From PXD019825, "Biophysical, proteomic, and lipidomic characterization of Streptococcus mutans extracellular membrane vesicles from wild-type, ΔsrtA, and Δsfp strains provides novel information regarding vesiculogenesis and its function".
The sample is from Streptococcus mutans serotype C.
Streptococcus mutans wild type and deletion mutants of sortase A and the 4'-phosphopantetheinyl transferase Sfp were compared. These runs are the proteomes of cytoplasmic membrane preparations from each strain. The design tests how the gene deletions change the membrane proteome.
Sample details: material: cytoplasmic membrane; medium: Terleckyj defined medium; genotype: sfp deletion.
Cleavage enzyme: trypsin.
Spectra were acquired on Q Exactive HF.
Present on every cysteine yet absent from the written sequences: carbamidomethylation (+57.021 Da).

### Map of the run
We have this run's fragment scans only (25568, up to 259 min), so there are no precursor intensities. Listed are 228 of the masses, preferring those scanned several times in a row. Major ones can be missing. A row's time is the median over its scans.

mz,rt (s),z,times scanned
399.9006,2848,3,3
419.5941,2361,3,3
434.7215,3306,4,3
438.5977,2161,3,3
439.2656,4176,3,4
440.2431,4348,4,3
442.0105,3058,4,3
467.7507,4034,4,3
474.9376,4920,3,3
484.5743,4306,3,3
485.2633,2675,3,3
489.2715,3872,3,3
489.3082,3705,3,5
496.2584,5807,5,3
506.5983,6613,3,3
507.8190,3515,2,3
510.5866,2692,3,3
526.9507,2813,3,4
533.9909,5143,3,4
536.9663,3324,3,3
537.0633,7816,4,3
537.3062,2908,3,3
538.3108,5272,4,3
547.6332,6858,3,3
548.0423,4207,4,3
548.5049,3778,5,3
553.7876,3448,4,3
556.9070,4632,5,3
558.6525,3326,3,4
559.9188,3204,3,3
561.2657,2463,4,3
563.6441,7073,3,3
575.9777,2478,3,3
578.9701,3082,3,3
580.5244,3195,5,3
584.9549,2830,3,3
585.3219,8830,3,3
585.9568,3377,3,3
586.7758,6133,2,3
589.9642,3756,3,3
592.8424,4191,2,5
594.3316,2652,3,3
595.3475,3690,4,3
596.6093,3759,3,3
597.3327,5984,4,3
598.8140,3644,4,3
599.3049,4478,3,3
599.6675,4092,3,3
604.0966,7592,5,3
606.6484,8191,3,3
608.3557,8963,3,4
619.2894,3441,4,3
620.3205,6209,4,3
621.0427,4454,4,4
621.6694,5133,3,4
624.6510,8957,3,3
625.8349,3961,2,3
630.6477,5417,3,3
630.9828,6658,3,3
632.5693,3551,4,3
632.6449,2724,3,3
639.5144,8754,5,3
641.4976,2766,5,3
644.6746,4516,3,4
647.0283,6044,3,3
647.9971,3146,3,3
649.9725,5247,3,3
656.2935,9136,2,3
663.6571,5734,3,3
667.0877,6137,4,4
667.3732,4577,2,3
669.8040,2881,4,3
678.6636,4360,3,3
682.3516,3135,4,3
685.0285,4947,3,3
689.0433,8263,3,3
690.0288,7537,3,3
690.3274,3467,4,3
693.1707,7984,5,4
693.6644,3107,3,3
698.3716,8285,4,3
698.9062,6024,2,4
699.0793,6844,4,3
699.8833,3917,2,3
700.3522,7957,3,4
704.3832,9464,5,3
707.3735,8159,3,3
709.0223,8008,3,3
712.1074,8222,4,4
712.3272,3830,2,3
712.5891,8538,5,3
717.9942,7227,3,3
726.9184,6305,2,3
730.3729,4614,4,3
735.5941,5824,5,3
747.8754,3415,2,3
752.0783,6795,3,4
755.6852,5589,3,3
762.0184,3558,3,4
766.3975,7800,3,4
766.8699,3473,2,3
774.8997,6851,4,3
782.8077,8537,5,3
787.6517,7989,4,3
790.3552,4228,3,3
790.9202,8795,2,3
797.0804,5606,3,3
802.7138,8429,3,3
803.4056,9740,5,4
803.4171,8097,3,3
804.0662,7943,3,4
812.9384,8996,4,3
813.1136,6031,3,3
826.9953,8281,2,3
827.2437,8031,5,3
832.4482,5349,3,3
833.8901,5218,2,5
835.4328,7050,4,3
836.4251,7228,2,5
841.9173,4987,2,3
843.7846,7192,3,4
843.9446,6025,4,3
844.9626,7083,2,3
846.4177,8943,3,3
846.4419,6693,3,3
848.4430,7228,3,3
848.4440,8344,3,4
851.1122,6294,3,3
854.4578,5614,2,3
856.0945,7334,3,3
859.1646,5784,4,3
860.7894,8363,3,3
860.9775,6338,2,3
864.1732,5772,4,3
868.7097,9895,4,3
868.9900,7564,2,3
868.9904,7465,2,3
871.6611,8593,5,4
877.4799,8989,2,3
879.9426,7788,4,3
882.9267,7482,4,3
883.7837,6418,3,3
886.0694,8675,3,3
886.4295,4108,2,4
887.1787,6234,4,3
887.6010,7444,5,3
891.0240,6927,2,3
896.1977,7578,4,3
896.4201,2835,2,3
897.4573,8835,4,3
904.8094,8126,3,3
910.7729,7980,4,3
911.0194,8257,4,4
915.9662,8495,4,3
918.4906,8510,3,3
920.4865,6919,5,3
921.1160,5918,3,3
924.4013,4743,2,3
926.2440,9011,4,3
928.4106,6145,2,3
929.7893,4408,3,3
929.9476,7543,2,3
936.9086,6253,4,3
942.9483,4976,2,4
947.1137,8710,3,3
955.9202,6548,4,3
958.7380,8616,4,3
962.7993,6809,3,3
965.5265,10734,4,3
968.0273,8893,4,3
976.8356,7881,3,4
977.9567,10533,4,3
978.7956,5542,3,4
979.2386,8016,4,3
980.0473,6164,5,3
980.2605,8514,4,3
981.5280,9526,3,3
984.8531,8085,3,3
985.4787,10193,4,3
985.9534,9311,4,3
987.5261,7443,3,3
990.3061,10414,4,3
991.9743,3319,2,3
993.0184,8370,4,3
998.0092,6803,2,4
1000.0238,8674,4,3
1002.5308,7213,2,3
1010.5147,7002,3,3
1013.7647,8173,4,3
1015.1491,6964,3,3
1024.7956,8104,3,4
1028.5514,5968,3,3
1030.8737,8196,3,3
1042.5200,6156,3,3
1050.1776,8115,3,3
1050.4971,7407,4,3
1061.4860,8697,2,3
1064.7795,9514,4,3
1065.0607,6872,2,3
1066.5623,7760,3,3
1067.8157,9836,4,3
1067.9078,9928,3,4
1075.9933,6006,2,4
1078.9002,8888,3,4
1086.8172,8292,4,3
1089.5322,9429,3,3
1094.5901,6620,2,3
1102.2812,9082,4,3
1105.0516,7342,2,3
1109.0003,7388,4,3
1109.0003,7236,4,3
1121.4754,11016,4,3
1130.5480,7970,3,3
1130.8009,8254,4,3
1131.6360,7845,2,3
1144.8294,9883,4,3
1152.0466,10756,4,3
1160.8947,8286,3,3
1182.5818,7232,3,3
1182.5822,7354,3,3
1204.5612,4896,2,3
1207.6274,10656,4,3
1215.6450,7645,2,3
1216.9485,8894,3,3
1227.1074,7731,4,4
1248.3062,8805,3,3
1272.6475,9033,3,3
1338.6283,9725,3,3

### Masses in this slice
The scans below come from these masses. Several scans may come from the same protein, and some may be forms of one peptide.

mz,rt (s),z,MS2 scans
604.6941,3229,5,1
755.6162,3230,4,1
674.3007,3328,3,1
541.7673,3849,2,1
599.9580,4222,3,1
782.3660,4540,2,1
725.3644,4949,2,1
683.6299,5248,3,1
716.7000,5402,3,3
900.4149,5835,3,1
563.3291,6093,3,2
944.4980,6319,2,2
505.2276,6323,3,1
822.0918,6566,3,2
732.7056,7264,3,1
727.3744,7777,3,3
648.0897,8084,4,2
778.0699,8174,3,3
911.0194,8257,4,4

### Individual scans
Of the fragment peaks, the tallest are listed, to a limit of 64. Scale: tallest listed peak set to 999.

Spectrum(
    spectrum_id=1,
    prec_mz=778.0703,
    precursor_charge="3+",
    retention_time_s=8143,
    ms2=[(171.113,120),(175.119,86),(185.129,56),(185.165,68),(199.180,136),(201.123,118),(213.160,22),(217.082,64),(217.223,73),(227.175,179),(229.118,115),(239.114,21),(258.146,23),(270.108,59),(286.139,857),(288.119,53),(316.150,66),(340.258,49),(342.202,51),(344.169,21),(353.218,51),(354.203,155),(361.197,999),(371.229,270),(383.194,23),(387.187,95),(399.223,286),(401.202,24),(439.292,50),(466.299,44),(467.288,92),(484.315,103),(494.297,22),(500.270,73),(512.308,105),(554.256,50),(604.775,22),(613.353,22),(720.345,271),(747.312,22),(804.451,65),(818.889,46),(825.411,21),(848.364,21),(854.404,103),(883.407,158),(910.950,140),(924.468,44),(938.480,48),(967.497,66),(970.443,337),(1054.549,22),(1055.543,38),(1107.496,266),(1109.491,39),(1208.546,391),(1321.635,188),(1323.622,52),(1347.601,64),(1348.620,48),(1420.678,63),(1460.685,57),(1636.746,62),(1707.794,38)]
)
Putative IDs:
#1 LGDLLLASEVITHSYPFDWR: high, 99%
From: Isoleucine--tRNA ligase (ileS, Q8DVD3)
Explained peaks: 171.113 -> b2; 175.119 -> y1; 185.129 -> internal LA; 185.165 -> internal VI-CO; 199.180 -> internal LL-CO; 201.123 -> internal DL-CO; 213.160 -> internal VI; 217.082 -> internal SE; 227.175 -> internal LL; 229.118 -> internal DL; 239.114 -> internal TH; 258.146 -> a3; 270.108 -> internal ASE-H2O; 286.139 -> b3; 288.119 -> internal ASE; 316.150 -> internal SEV; 340.258 -> internal LLL; 342.202 -> internal DLL; 344.169 -> y2-NH3; 361.197 -> y2; 371.229 -> a4; 387.187 -> internal ASEV; 399.223 -> b4; 401.202 -> internal LASE; 484.315 -> a5; 494.297 -> b5-H2O; 512.308 -> b5; 554.256 -> y8(2+); 604.775 -> y9(2+); 720.345 -> y5; 818.889 -> y13(2+); 854.404 -> y14(2+); 883.407 -> y6; 910.950 -> y15(2+); 967.497 -> y16(2+); 970.443 -> y7; 1107.496 -> y8; 1208.546 -> y9; 1321.635 -> y10; 1707.794 -> y14

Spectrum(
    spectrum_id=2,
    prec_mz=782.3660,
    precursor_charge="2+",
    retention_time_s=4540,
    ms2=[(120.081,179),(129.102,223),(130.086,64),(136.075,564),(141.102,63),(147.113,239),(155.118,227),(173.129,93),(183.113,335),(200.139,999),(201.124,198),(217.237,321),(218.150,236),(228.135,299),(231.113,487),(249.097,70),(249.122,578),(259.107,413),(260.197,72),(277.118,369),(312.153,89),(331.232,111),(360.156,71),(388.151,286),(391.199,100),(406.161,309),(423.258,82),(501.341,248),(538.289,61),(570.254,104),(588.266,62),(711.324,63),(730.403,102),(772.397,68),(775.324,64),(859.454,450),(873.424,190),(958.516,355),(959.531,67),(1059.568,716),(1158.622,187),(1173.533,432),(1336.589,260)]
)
Putative IDs:
#1 NLYGDQTSFDYLK: fairly high, 90%
From: pullulanase (pulA, A0AAX1K2T8)
Explained peaks: 120.081 -> imm(F); 129.102 -> y1-H2O; 130.086 -> y1-NH3; 136.075 -> imm(Y); 147.113 -> y1; 200.139 -> a2; 228.135 -> b2; 260.197 -> y2; 391.199 -> b3; 423.258 -> y3; 538.289 -> y4; 772.397 -> y6; 775.324 -> b7-NH3; 873.424 -> y7; 1173.533 -> y10; 1336.589 -> y11
Another precursor seems to contribute: EFEVTVENDGIIAK (2+, m/z 782.40): 218.150 -> y2; 277.118 -> b2; 331.232 -> y3; 406.161 -> b3; 501.341 -> y5; 859.454 -> y8; 958.516 -> y9; 1059.568 -> y10

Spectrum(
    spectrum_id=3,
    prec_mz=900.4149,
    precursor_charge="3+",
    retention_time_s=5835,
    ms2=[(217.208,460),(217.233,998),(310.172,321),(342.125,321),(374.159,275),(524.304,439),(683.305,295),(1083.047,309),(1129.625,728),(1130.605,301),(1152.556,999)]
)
Putative IDs:
#1 AMNSYNAPDEVNQIDWNNVTLYK: low, 60%
From: pullulanase (pulA, A0AAX1K2T8), if the peptide is right
Explained peaks: 310.172 -> y2; 524.304 -> y4; 683.305 -> internal PDEVNQ; 1152.556 -> y9

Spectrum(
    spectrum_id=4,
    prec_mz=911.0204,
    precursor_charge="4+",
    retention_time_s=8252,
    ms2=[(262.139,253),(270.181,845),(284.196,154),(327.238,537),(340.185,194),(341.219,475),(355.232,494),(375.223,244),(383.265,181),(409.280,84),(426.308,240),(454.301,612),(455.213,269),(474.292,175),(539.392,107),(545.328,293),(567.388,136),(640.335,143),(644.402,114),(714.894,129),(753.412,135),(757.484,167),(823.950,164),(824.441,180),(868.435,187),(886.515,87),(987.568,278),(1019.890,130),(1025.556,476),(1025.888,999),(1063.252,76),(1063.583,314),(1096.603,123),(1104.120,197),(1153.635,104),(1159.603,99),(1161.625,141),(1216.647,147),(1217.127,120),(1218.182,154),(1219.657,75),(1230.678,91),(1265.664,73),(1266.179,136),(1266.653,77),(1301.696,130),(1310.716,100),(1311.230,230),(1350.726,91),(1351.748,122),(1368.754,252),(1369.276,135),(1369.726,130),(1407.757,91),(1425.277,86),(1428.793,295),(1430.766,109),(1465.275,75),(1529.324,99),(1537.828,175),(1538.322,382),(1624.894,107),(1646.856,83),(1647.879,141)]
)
Putative IDs: unassigned

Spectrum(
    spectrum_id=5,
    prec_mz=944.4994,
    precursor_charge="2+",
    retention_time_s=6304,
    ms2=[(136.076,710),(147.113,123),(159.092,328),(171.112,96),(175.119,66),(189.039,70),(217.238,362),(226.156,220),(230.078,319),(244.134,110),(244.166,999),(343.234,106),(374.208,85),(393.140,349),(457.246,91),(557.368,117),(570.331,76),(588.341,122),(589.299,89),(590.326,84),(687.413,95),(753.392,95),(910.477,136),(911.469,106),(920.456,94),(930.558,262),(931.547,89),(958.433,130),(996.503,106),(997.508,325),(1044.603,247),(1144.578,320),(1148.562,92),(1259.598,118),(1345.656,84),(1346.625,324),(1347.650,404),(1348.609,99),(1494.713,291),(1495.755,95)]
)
Putative IDs:
#1 LGVSGDWENPYITLVPK: fairly high, 90%
From: Isoleucine--tRNA ligase (ileS, Q8DVD3)
Explained peaks: 136.076 -> imm(Y); 147.113 -> y1; 159.092 -> imm(W); 171.112 -> b2; 226.156 -> y2-H2O; 244.166 -> y2; 343.234 -> y3; 374.208 -> internal PYI; 557.368 -> y5; 588.341 -> internal PYITL; 930.558 -> y8; 958.433 -> b9; 1044.603 -> y9

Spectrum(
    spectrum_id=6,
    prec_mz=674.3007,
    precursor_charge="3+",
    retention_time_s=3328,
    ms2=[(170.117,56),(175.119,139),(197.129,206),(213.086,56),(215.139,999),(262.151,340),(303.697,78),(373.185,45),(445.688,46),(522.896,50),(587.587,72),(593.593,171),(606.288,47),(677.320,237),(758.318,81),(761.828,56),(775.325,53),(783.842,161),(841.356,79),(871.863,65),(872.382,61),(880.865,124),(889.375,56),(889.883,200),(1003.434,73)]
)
Putative IDs: unidentified

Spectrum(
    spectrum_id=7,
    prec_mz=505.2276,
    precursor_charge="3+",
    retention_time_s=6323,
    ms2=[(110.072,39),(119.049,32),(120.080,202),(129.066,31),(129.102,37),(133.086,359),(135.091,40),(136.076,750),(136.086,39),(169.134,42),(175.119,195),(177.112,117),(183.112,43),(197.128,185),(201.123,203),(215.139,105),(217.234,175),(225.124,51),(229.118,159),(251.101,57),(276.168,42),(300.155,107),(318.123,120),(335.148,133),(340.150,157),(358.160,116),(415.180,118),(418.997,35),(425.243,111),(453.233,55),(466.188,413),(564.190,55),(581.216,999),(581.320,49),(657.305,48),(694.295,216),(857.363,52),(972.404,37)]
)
Putative IDs:
#1 EIDLADYLDMCR: high, 99%
From: Isoleucine--tRNA ligase (ileS, Q8DVD3)
Explained peaks: 136.076 -> imm(Y); 175.119 -> y1; 201.123 -> internal ID-CO; 215.139 -> a2; 225.124 -> b2-H2O; 229.118 -> internal ID; 300.155 -> internal DLA; 318.123 -> y2-NH3; 335.148 -> y2; 340.150 -> b3-H2O; 358.160 -> b3; 415.180 -> internal DLAD; 453.233 -> b4-H2O; 466.188 -> y3; 564.190 -> y4-NH3; 581.216 -> y4; 657.305 -> b6; 694.295 -> y5; 857.363 -> y6

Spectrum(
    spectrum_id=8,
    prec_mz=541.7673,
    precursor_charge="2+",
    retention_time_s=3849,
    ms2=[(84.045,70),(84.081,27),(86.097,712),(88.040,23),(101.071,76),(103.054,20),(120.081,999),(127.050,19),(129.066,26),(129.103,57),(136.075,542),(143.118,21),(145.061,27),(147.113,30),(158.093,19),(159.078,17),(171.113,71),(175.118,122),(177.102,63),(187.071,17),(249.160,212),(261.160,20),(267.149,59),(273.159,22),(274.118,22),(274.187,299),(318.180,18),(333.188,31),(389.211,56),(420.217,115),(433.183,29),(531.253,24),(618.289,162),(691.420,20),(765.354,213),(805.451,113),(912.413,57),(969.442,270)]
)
Putative IDs:
#1 IGFFNDDVR: high, 99%
From: pullulanase (pulA, A0AAX1K2T8)
Explained peaks: 86.097 -> imm(L/I); 88.040 -> imm(D); 120.081 -> imm(F); 143.118 -> a2; 158.093 -> y1-NH3; 171.113 -> b2; 175.118 -> y1; 274.187 -> y2; 318.180 -> b3; 389.211 -> y3; 618.289 -> y5; 765.354 -> y6; 912.413 -> y7; 969.442 -> y8

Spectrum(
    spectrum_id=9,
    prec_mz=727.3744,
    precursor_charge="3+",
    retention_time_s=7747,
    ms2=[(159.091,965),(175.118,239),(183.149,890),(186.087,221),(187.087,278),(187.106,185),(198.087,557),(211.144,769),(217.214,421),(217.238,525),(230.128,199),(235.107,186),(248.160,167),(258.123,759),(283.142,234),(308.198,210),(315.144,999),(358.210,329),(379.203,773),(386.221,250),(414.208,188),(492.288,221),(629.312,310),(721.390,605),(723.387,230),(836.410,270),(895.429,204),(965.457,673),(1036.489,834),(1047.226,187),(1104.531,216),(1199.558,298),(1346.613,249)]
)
Putative IDs:
#1 AWGVPLPIFYAEDGTAIMTK: high, 99%
From: Isoleucine--tRNA ligase (ileS, Q8DVD3)
Explained peaks: 159.091 -> imm(W); 183.149 -> internal PL-CO; 211.144 -> internal PL; 230.128 -> a2; 235.107 -> internal YA; 248.160 -> y2; 258.123 -> b2; 315.144 -> b3; 358.210 -> internal PIF; 379.203 -> y3; 414.208 -> b4; 492.288 -> y4; 721.390 -> b7; 836.410 -> y8; 965.457 -> y9; 1036.489 -> y10; 1199.558 -> y11; 1346.613 -> y12

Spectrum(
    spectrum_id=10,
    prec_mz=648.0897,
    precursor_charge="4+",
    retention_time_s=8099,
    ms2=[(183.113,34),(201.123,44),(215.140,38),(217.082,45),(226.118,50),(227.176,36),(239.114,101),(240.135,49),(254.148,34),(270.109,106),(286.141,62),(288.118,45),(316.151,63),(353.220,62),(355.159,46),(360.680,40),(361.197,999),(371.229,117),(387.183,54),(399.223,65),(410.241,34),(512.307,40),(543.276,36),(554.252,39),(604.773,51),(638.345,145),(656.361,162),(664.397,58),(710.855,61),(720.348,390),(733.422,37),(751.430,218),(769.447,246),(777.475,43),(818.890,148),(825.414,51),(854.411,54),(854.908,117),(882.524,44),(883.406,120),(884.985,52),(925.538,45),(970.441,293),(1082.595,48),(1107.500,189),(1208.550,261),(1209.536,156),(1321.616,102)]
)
Compared with scan 1, this peptide measures about 257.14 Da heavier. Shared peaks include that scan's y7, y8, y8(2+), y9, y9(2+), y10, y13(2+) and y14(2+). Moved by the same mass: scan 1's b3 to 543.276 (b5 here), b4 to 656.361 (b6 here), b5 to 769.447 (b7 here).
Putative IDs:
#1 EKLGDLLLASEVITHSYPFDWR: high, 99%
From: Isoleucine--tRNA ligase (ileS, Q8DVD3)
Explained peaks: 215.140 -> internal IT; 217.082 -> internal SE; 227.176 -> internal LL; 239.114 -> internal TH; 240.135 -> b2-H2O; 270.109 -> internal ASE-H2O; 286.141 -> internal LGD; 288.118 -> internal ASE; 316.151 -> internal SEV; 353.220 -> b3-H2O; 360.680 -> y5(2+); 361.197 -> y2; 371.229 -> b3; 399.223 -> internal LGDL; 410.241 -> b4-H2O; 543.276 -> b5; 554.252 -> y8(2+); 604.773 -> y9(2+); 638.345 -> b6-H2O; 656.361 -> b6; 710.855 -> y11(2+); 720.348 -> y5; 751.430 -> b7-H2O; 769.447 -> b7; 818.890 -> y13(2+); 854.411 -> y14(2+); 882.524 -> b8; 883.406 -> y6; 970.441 -> y7; 1107.500 -> y8; 1208.550 -> y9; 1321.616 -> y10

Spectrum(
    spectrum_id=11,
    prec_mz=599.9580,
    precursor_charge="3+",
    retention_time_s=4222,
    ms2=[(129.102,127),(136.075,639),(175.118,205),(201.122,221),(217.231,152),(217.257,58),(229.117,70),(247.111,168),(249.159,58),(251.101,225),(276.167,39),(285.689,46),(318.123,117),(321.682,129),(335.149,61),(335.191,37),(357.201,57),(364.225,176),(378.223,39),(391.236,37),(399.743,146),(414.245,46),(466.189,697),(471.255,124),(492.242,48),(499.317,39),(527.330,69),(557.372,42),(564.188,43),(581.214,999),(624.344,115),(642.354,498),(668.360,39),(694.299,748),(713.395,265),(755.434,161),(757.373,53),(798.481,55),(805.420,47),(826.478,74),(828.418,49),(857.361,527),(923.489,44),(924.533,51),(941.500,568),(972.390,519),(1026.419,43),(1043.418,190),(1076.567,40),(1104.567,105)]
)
Relative to scan 7, this peptide measures about 284.19 Da heavier. Recurring here: scan 7's y1, y2, y3, y4, y5 and y6. Shifted by that mass: that scan's b3 to 642.354 (b5 here), b6 to 941.500 (b8 here).
Putative IDs:
#1 RKEIDLADYLDMCR: high, 99%
From: Isoleucine--tRNA ligase (ileS, Q8DVD3)
Explained peaks: 136.075 -> imm(Y); 175.118 -> y1; 201.122 -> internal ID-CO; 229.117 -> internal ID; 318.123 -> y2-NH3; 321.682 -> b5(2+); 335.149 -> y2; 378.223 -> b6(2+); 414.245 -> b3; 466.189 -> y3; 471.255 -> b8(2+); 527.330 -> b4; 564.188 -> y4-NH3; 581.214 -> y4; 624.344 -> b5-H2O; 642.354 -> b5; 694.299 -> y5; 755.434 -> b6; 798.481 -> a7; 826.478 -> b7; 857.361 -> y6; 923.489 -> b8-H2O; 941.500 -> b8; 972.390 -> y7; 1043.418 -> y8; 1076.567 -> a9; 1104.567 -> b9

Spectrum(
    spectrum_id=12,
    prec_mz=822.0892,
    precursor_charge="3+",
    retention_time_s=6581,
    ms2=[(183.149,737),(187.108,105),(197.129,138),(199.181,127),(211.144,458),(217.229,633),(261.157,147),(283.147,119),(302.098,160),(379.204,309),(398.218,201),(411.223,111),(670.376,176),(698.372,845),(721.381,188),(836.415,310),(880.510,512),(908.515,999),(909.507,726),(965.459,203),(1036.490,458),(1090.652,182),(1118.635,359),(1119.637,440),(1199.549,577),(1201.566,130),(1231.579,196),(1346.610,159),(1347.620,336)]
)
Relative to scan 9, the neutral mass is about 284.14 Da heavier. The peaks in common include scan 9's y3, y8, y9, y10, y11 and y12.
Putative IDs:
#1 QRAWGVPLPIFYAEDGTAIMTK: fairly high, 90%
From: Isoleucine--tRNA ligase (ileS, Q8DVD3)
Explained peaks: 183.149 -> internal PL-CO; 197.129 -> internal VP; 211.144 -> internal PL; 261.157 -> internal IF; 302.098 -> internal EDG; 379.204 -> y3; 398.218 -> b7(2+); 670.376 -> a6; 698.372 -> b6; 721.381 -> y7; 836.415 -> y8; 880.510 -> a8; 908.515 -> b8; 965.459 -> y9; 1036.490 -> y10; 1090.652 -> a10; 1118.635 -> b10; 1119.637 -> b10+i; 1199.549 -> y11; 1346.610 -> y12

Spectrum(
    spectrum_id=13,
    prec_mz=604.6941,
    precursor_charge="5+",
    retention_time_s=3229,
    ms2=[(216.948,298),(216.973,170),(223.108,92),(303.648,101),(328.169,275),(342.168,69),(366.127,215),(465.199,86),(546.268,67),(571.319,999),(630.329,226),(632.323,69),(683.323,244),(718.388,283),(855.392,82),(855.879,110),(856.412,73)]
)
Putative IDs:
#1 ERPYHVTICNHCAAIVENHFPEAVR: low, 60%
From: Isoleucine--tRNA ligase (ileS, Q8DVD3), if the peptide is right
Explained peaks: 342.168 -> b5(2+); 546.268 -> b4; 571.319 -> y5; 683.323 -> b5; 718.388 -> y6; 855.392 -> b14(2+)

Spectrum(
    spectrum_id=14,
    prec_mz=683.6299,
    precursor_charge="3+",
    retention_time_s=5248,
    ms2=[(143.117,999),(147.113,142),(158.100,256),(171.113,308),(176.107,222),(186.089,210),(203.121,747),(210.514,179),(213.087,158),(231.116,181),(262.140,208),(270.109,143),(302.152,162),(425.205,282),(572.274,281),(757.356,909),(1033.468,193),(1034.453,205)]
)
Putative IDs:
#1 GIMMENAGPDFEGQFYDK: fairly high, 90%
From: Isoleucine--tRNA ligase (ileS, Q8DVD3)
Explained peaks: 143.117 -> a2; 147.113 -> y1; 171.113 -> b2; 186.089 -> internal NA; 213.087 -> internal PD; 262.140 -> y2; 270.109 -> internal GPD; 302.152 -> b3; 425.205 -> y3; 572.274 -> y4; 757.356 -> y6; 1033.468 -> y8

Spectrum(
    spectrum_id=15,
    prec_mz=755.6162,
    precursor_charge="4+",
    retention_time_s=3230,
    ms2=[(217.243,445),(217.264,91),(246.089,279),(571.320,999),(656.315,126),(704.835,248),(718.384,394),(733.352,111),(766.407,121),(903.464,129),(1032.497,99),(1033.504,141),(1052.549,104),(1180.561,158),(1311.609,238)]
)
Putative IDs:
#1 ERPYHVTICNHCAAIVENHFPEAVR: low, 60%
From: Isoleucine--tRNA ligase (ileS, Q8DVD3), if the peptide is right
Explained peaks: 571.320 -> y5; 718.384 -> y6; 1180.561 -> y10-NH3

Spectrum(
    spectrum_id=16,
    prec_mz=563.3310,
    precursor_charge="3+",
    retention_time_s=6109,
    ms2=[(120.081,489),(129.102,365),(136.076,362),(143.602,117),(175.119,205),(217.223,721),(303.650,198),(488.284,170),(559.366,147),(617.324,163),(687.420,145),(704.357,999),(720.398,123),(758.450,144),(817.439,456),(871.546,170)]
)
Putative IDs:
#1 KFLVAQALLSELAER: high, 99%
From: Isoleucine--tRNA ligase (ileS, Q8DVD3)
Explained peaks: 120.081 -> imm(F); 175.119 -> y1; 488.284 -> y4; 559.366 -> b5; 617.324 -> y5; 687.420 -> b6; 704.357 -> y6; 758.450 -> b7; 817.439 -> y7; 871.546 -> b8

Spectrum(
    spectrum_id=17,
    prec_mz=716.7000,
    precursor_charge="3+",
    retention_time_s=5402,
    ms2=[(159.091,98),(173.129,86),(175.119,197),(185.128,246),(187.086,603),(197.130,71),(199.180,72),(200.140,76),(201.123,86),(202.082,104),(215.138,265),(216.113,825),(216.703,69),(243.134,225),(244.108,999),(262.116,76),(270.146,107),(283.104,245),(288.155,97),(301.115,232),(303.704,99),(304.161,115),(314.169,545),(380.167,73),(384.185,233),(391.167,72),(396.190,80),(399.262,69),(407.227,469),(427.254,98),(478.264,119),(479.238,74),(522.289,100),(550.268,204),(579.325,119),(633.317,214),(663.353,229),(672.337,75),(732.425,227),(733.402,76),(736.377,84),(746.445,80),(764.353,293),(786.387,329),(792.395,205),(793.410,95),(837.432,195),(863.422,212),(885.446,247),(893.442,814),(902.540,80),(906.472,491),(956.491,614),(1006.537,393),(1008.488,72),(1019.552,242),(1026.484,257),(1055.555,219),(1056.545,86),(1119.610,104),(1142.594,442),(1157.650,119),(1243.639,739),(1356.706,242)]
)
Putative IDs:
#1 GWFNSSLITSVAVNGHAPYK: high, 99%
From: Isoleucine--tRNA ligase (ileS, Q8DVD3)
Explained peaks: 159.091 -> imm(W); 216.113 -> a2; 244.108 -> b2; 270.146 -> internal SSL-H2O; 288.155 -> internal SSL; 380.167 -> internal NGHA; 407.227 -> y3; 478.264 -> y4; 672.337 -> y6; 786.387 -> y7; 885.446 -> y8; 956.491 -> y9; 1055.555 -> y10; 1142.594 -> y11; 1243.639 -> y12; 1356.706 -> y13

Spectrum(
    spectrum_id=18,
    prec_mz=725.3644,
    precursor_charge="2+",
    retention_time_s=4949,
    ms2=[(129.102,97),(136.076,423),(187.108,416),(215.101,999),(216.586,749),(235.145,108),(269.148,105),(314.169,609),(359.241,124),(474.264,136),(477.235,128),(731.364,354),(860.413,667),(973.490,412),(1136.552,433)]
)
Putative IDs:
#1 DVVYIEAADDLAR: high, 99%
From: Isoleucine--tRNA ligase (ileS, Q8DVD3)
Explained peaks: 136.076 -> imm(Y); 187.108 -> a2; 215.101 -> b2; 314.169 -> b3; 359.241 -> y3; 474.264 -> y4; 477.235 -> b4; 731.364 -> y7; 860.413 -> y8; 973.490 -> y9; 1136.552 -> y10

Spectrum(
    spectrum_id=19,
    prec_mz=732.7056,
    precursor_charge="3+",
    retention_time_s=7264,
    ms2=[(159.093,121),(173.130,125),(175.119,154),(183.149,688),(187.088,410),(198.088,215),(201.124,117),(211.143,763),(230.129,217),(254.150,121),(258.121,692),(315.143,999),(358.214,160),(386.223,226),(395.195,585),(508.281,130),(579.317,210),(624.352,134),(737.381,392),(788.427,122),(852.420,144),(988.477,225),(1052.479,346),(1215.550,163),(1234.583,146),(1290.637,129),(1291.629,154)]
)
Relative to scan 9, this peptide measures about 15.99 Da heavier. Recurring here: scan 9's b2 and b3. Moved by the same mass: that scan's y3 to 395.195, y4 to 508.281, y8 to 852.420, y10 to 1052.479, y11 to 1215.550.
Putative IDs:
#1 AWGVPLPIFYAEDGTAIM(+15.99)TK: high, 99%
From: Isoleucine--tRNA ligase (ileS, Q8DVD3)
Explained peaks: 159.093 -> imm(W); 183.149 -> internal PL-CO; 211.143 -> internal PL; 230.129 -> a2; 254.150 -> internal GVP; 258.121 -> b2; 315.143 -> b3; 358.214 -> internal PIF; 395.195 -> y3; 508.281 -> y4; 579.317 -> y5; 624.352 -> b6; 737.381 -> y7; 852.420 -> y8; 1052.479 -> y10; 1215.550 -> y11

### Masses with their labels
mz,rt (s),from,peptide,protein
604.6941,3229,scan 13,ERPYHVTICNHCAAIVENHFPEAVR (uncertain),"ileS, if the peptide is right"
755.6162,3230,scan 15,ERPYHVTICNHCAAIVENHFPEAVR (uncertain),"ileS, if the peptide is right"
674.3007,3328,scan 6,unknown,-
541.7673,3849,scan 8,IGFFNDDVR,pulA
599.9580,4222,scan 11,RKEIDLADYLDMCR,ileS
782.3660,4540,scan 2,NLYGDQTSFDYLK,pulA
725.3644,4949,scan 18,DVVYIEAADDLAR,ileS
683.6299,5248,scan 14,GIMMENAGPDFEGQFYDK,ileS
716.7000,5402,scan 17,GWFNSSLITSVAVNGHAPYK,ileS
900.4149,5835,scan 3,AMNSYNAPDEVNQIDWNNVTLYK (uncertain),"pulA, if the peptide is right"
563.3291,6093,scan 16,KFLVAQALLSELAER,ileS
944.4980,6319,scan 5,LGVSGDWENPYITLVPK,ileS
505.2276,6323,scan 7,EIDLADYLDMCR,ileS
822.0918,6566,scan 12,QRAWGVPLPIFYAEDGTAIMTK,ileS
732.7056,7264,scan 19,AWGVPLPIFYAEDGTAIM(+15.99)TK,ileS
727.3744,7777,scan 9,AWGVPLPIFYAEDGTAIMTK,ileS
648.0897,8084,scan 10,EKLGDLLLASEVITHSYPFDWR,ileS
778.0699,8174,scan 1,LGDLLLASEVITHSYPFDWR,ileS
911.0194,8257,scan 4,unknown,-

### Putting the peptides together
- Scans 1, 5, 7, 9, 10, 11, 12, 14, 16, 17, 18 and 19: 11 peptides of Isoleucine--tRNA ligase (ileS, Q8DVD3). These scans cover residues 112-125, 142-158, 262-276, 354-371, 378-399, 456-477, 561-580 and 726-738 of its 930 residues. Scans 13 and 15 may belong here too.
- Scans 2 and 8: 2 peptides of pullulanase (pulA, A0AAX1K2T8). These scans cover residues 305-317 and 516-524 of its 771 residues. Scan 3 may belong here too.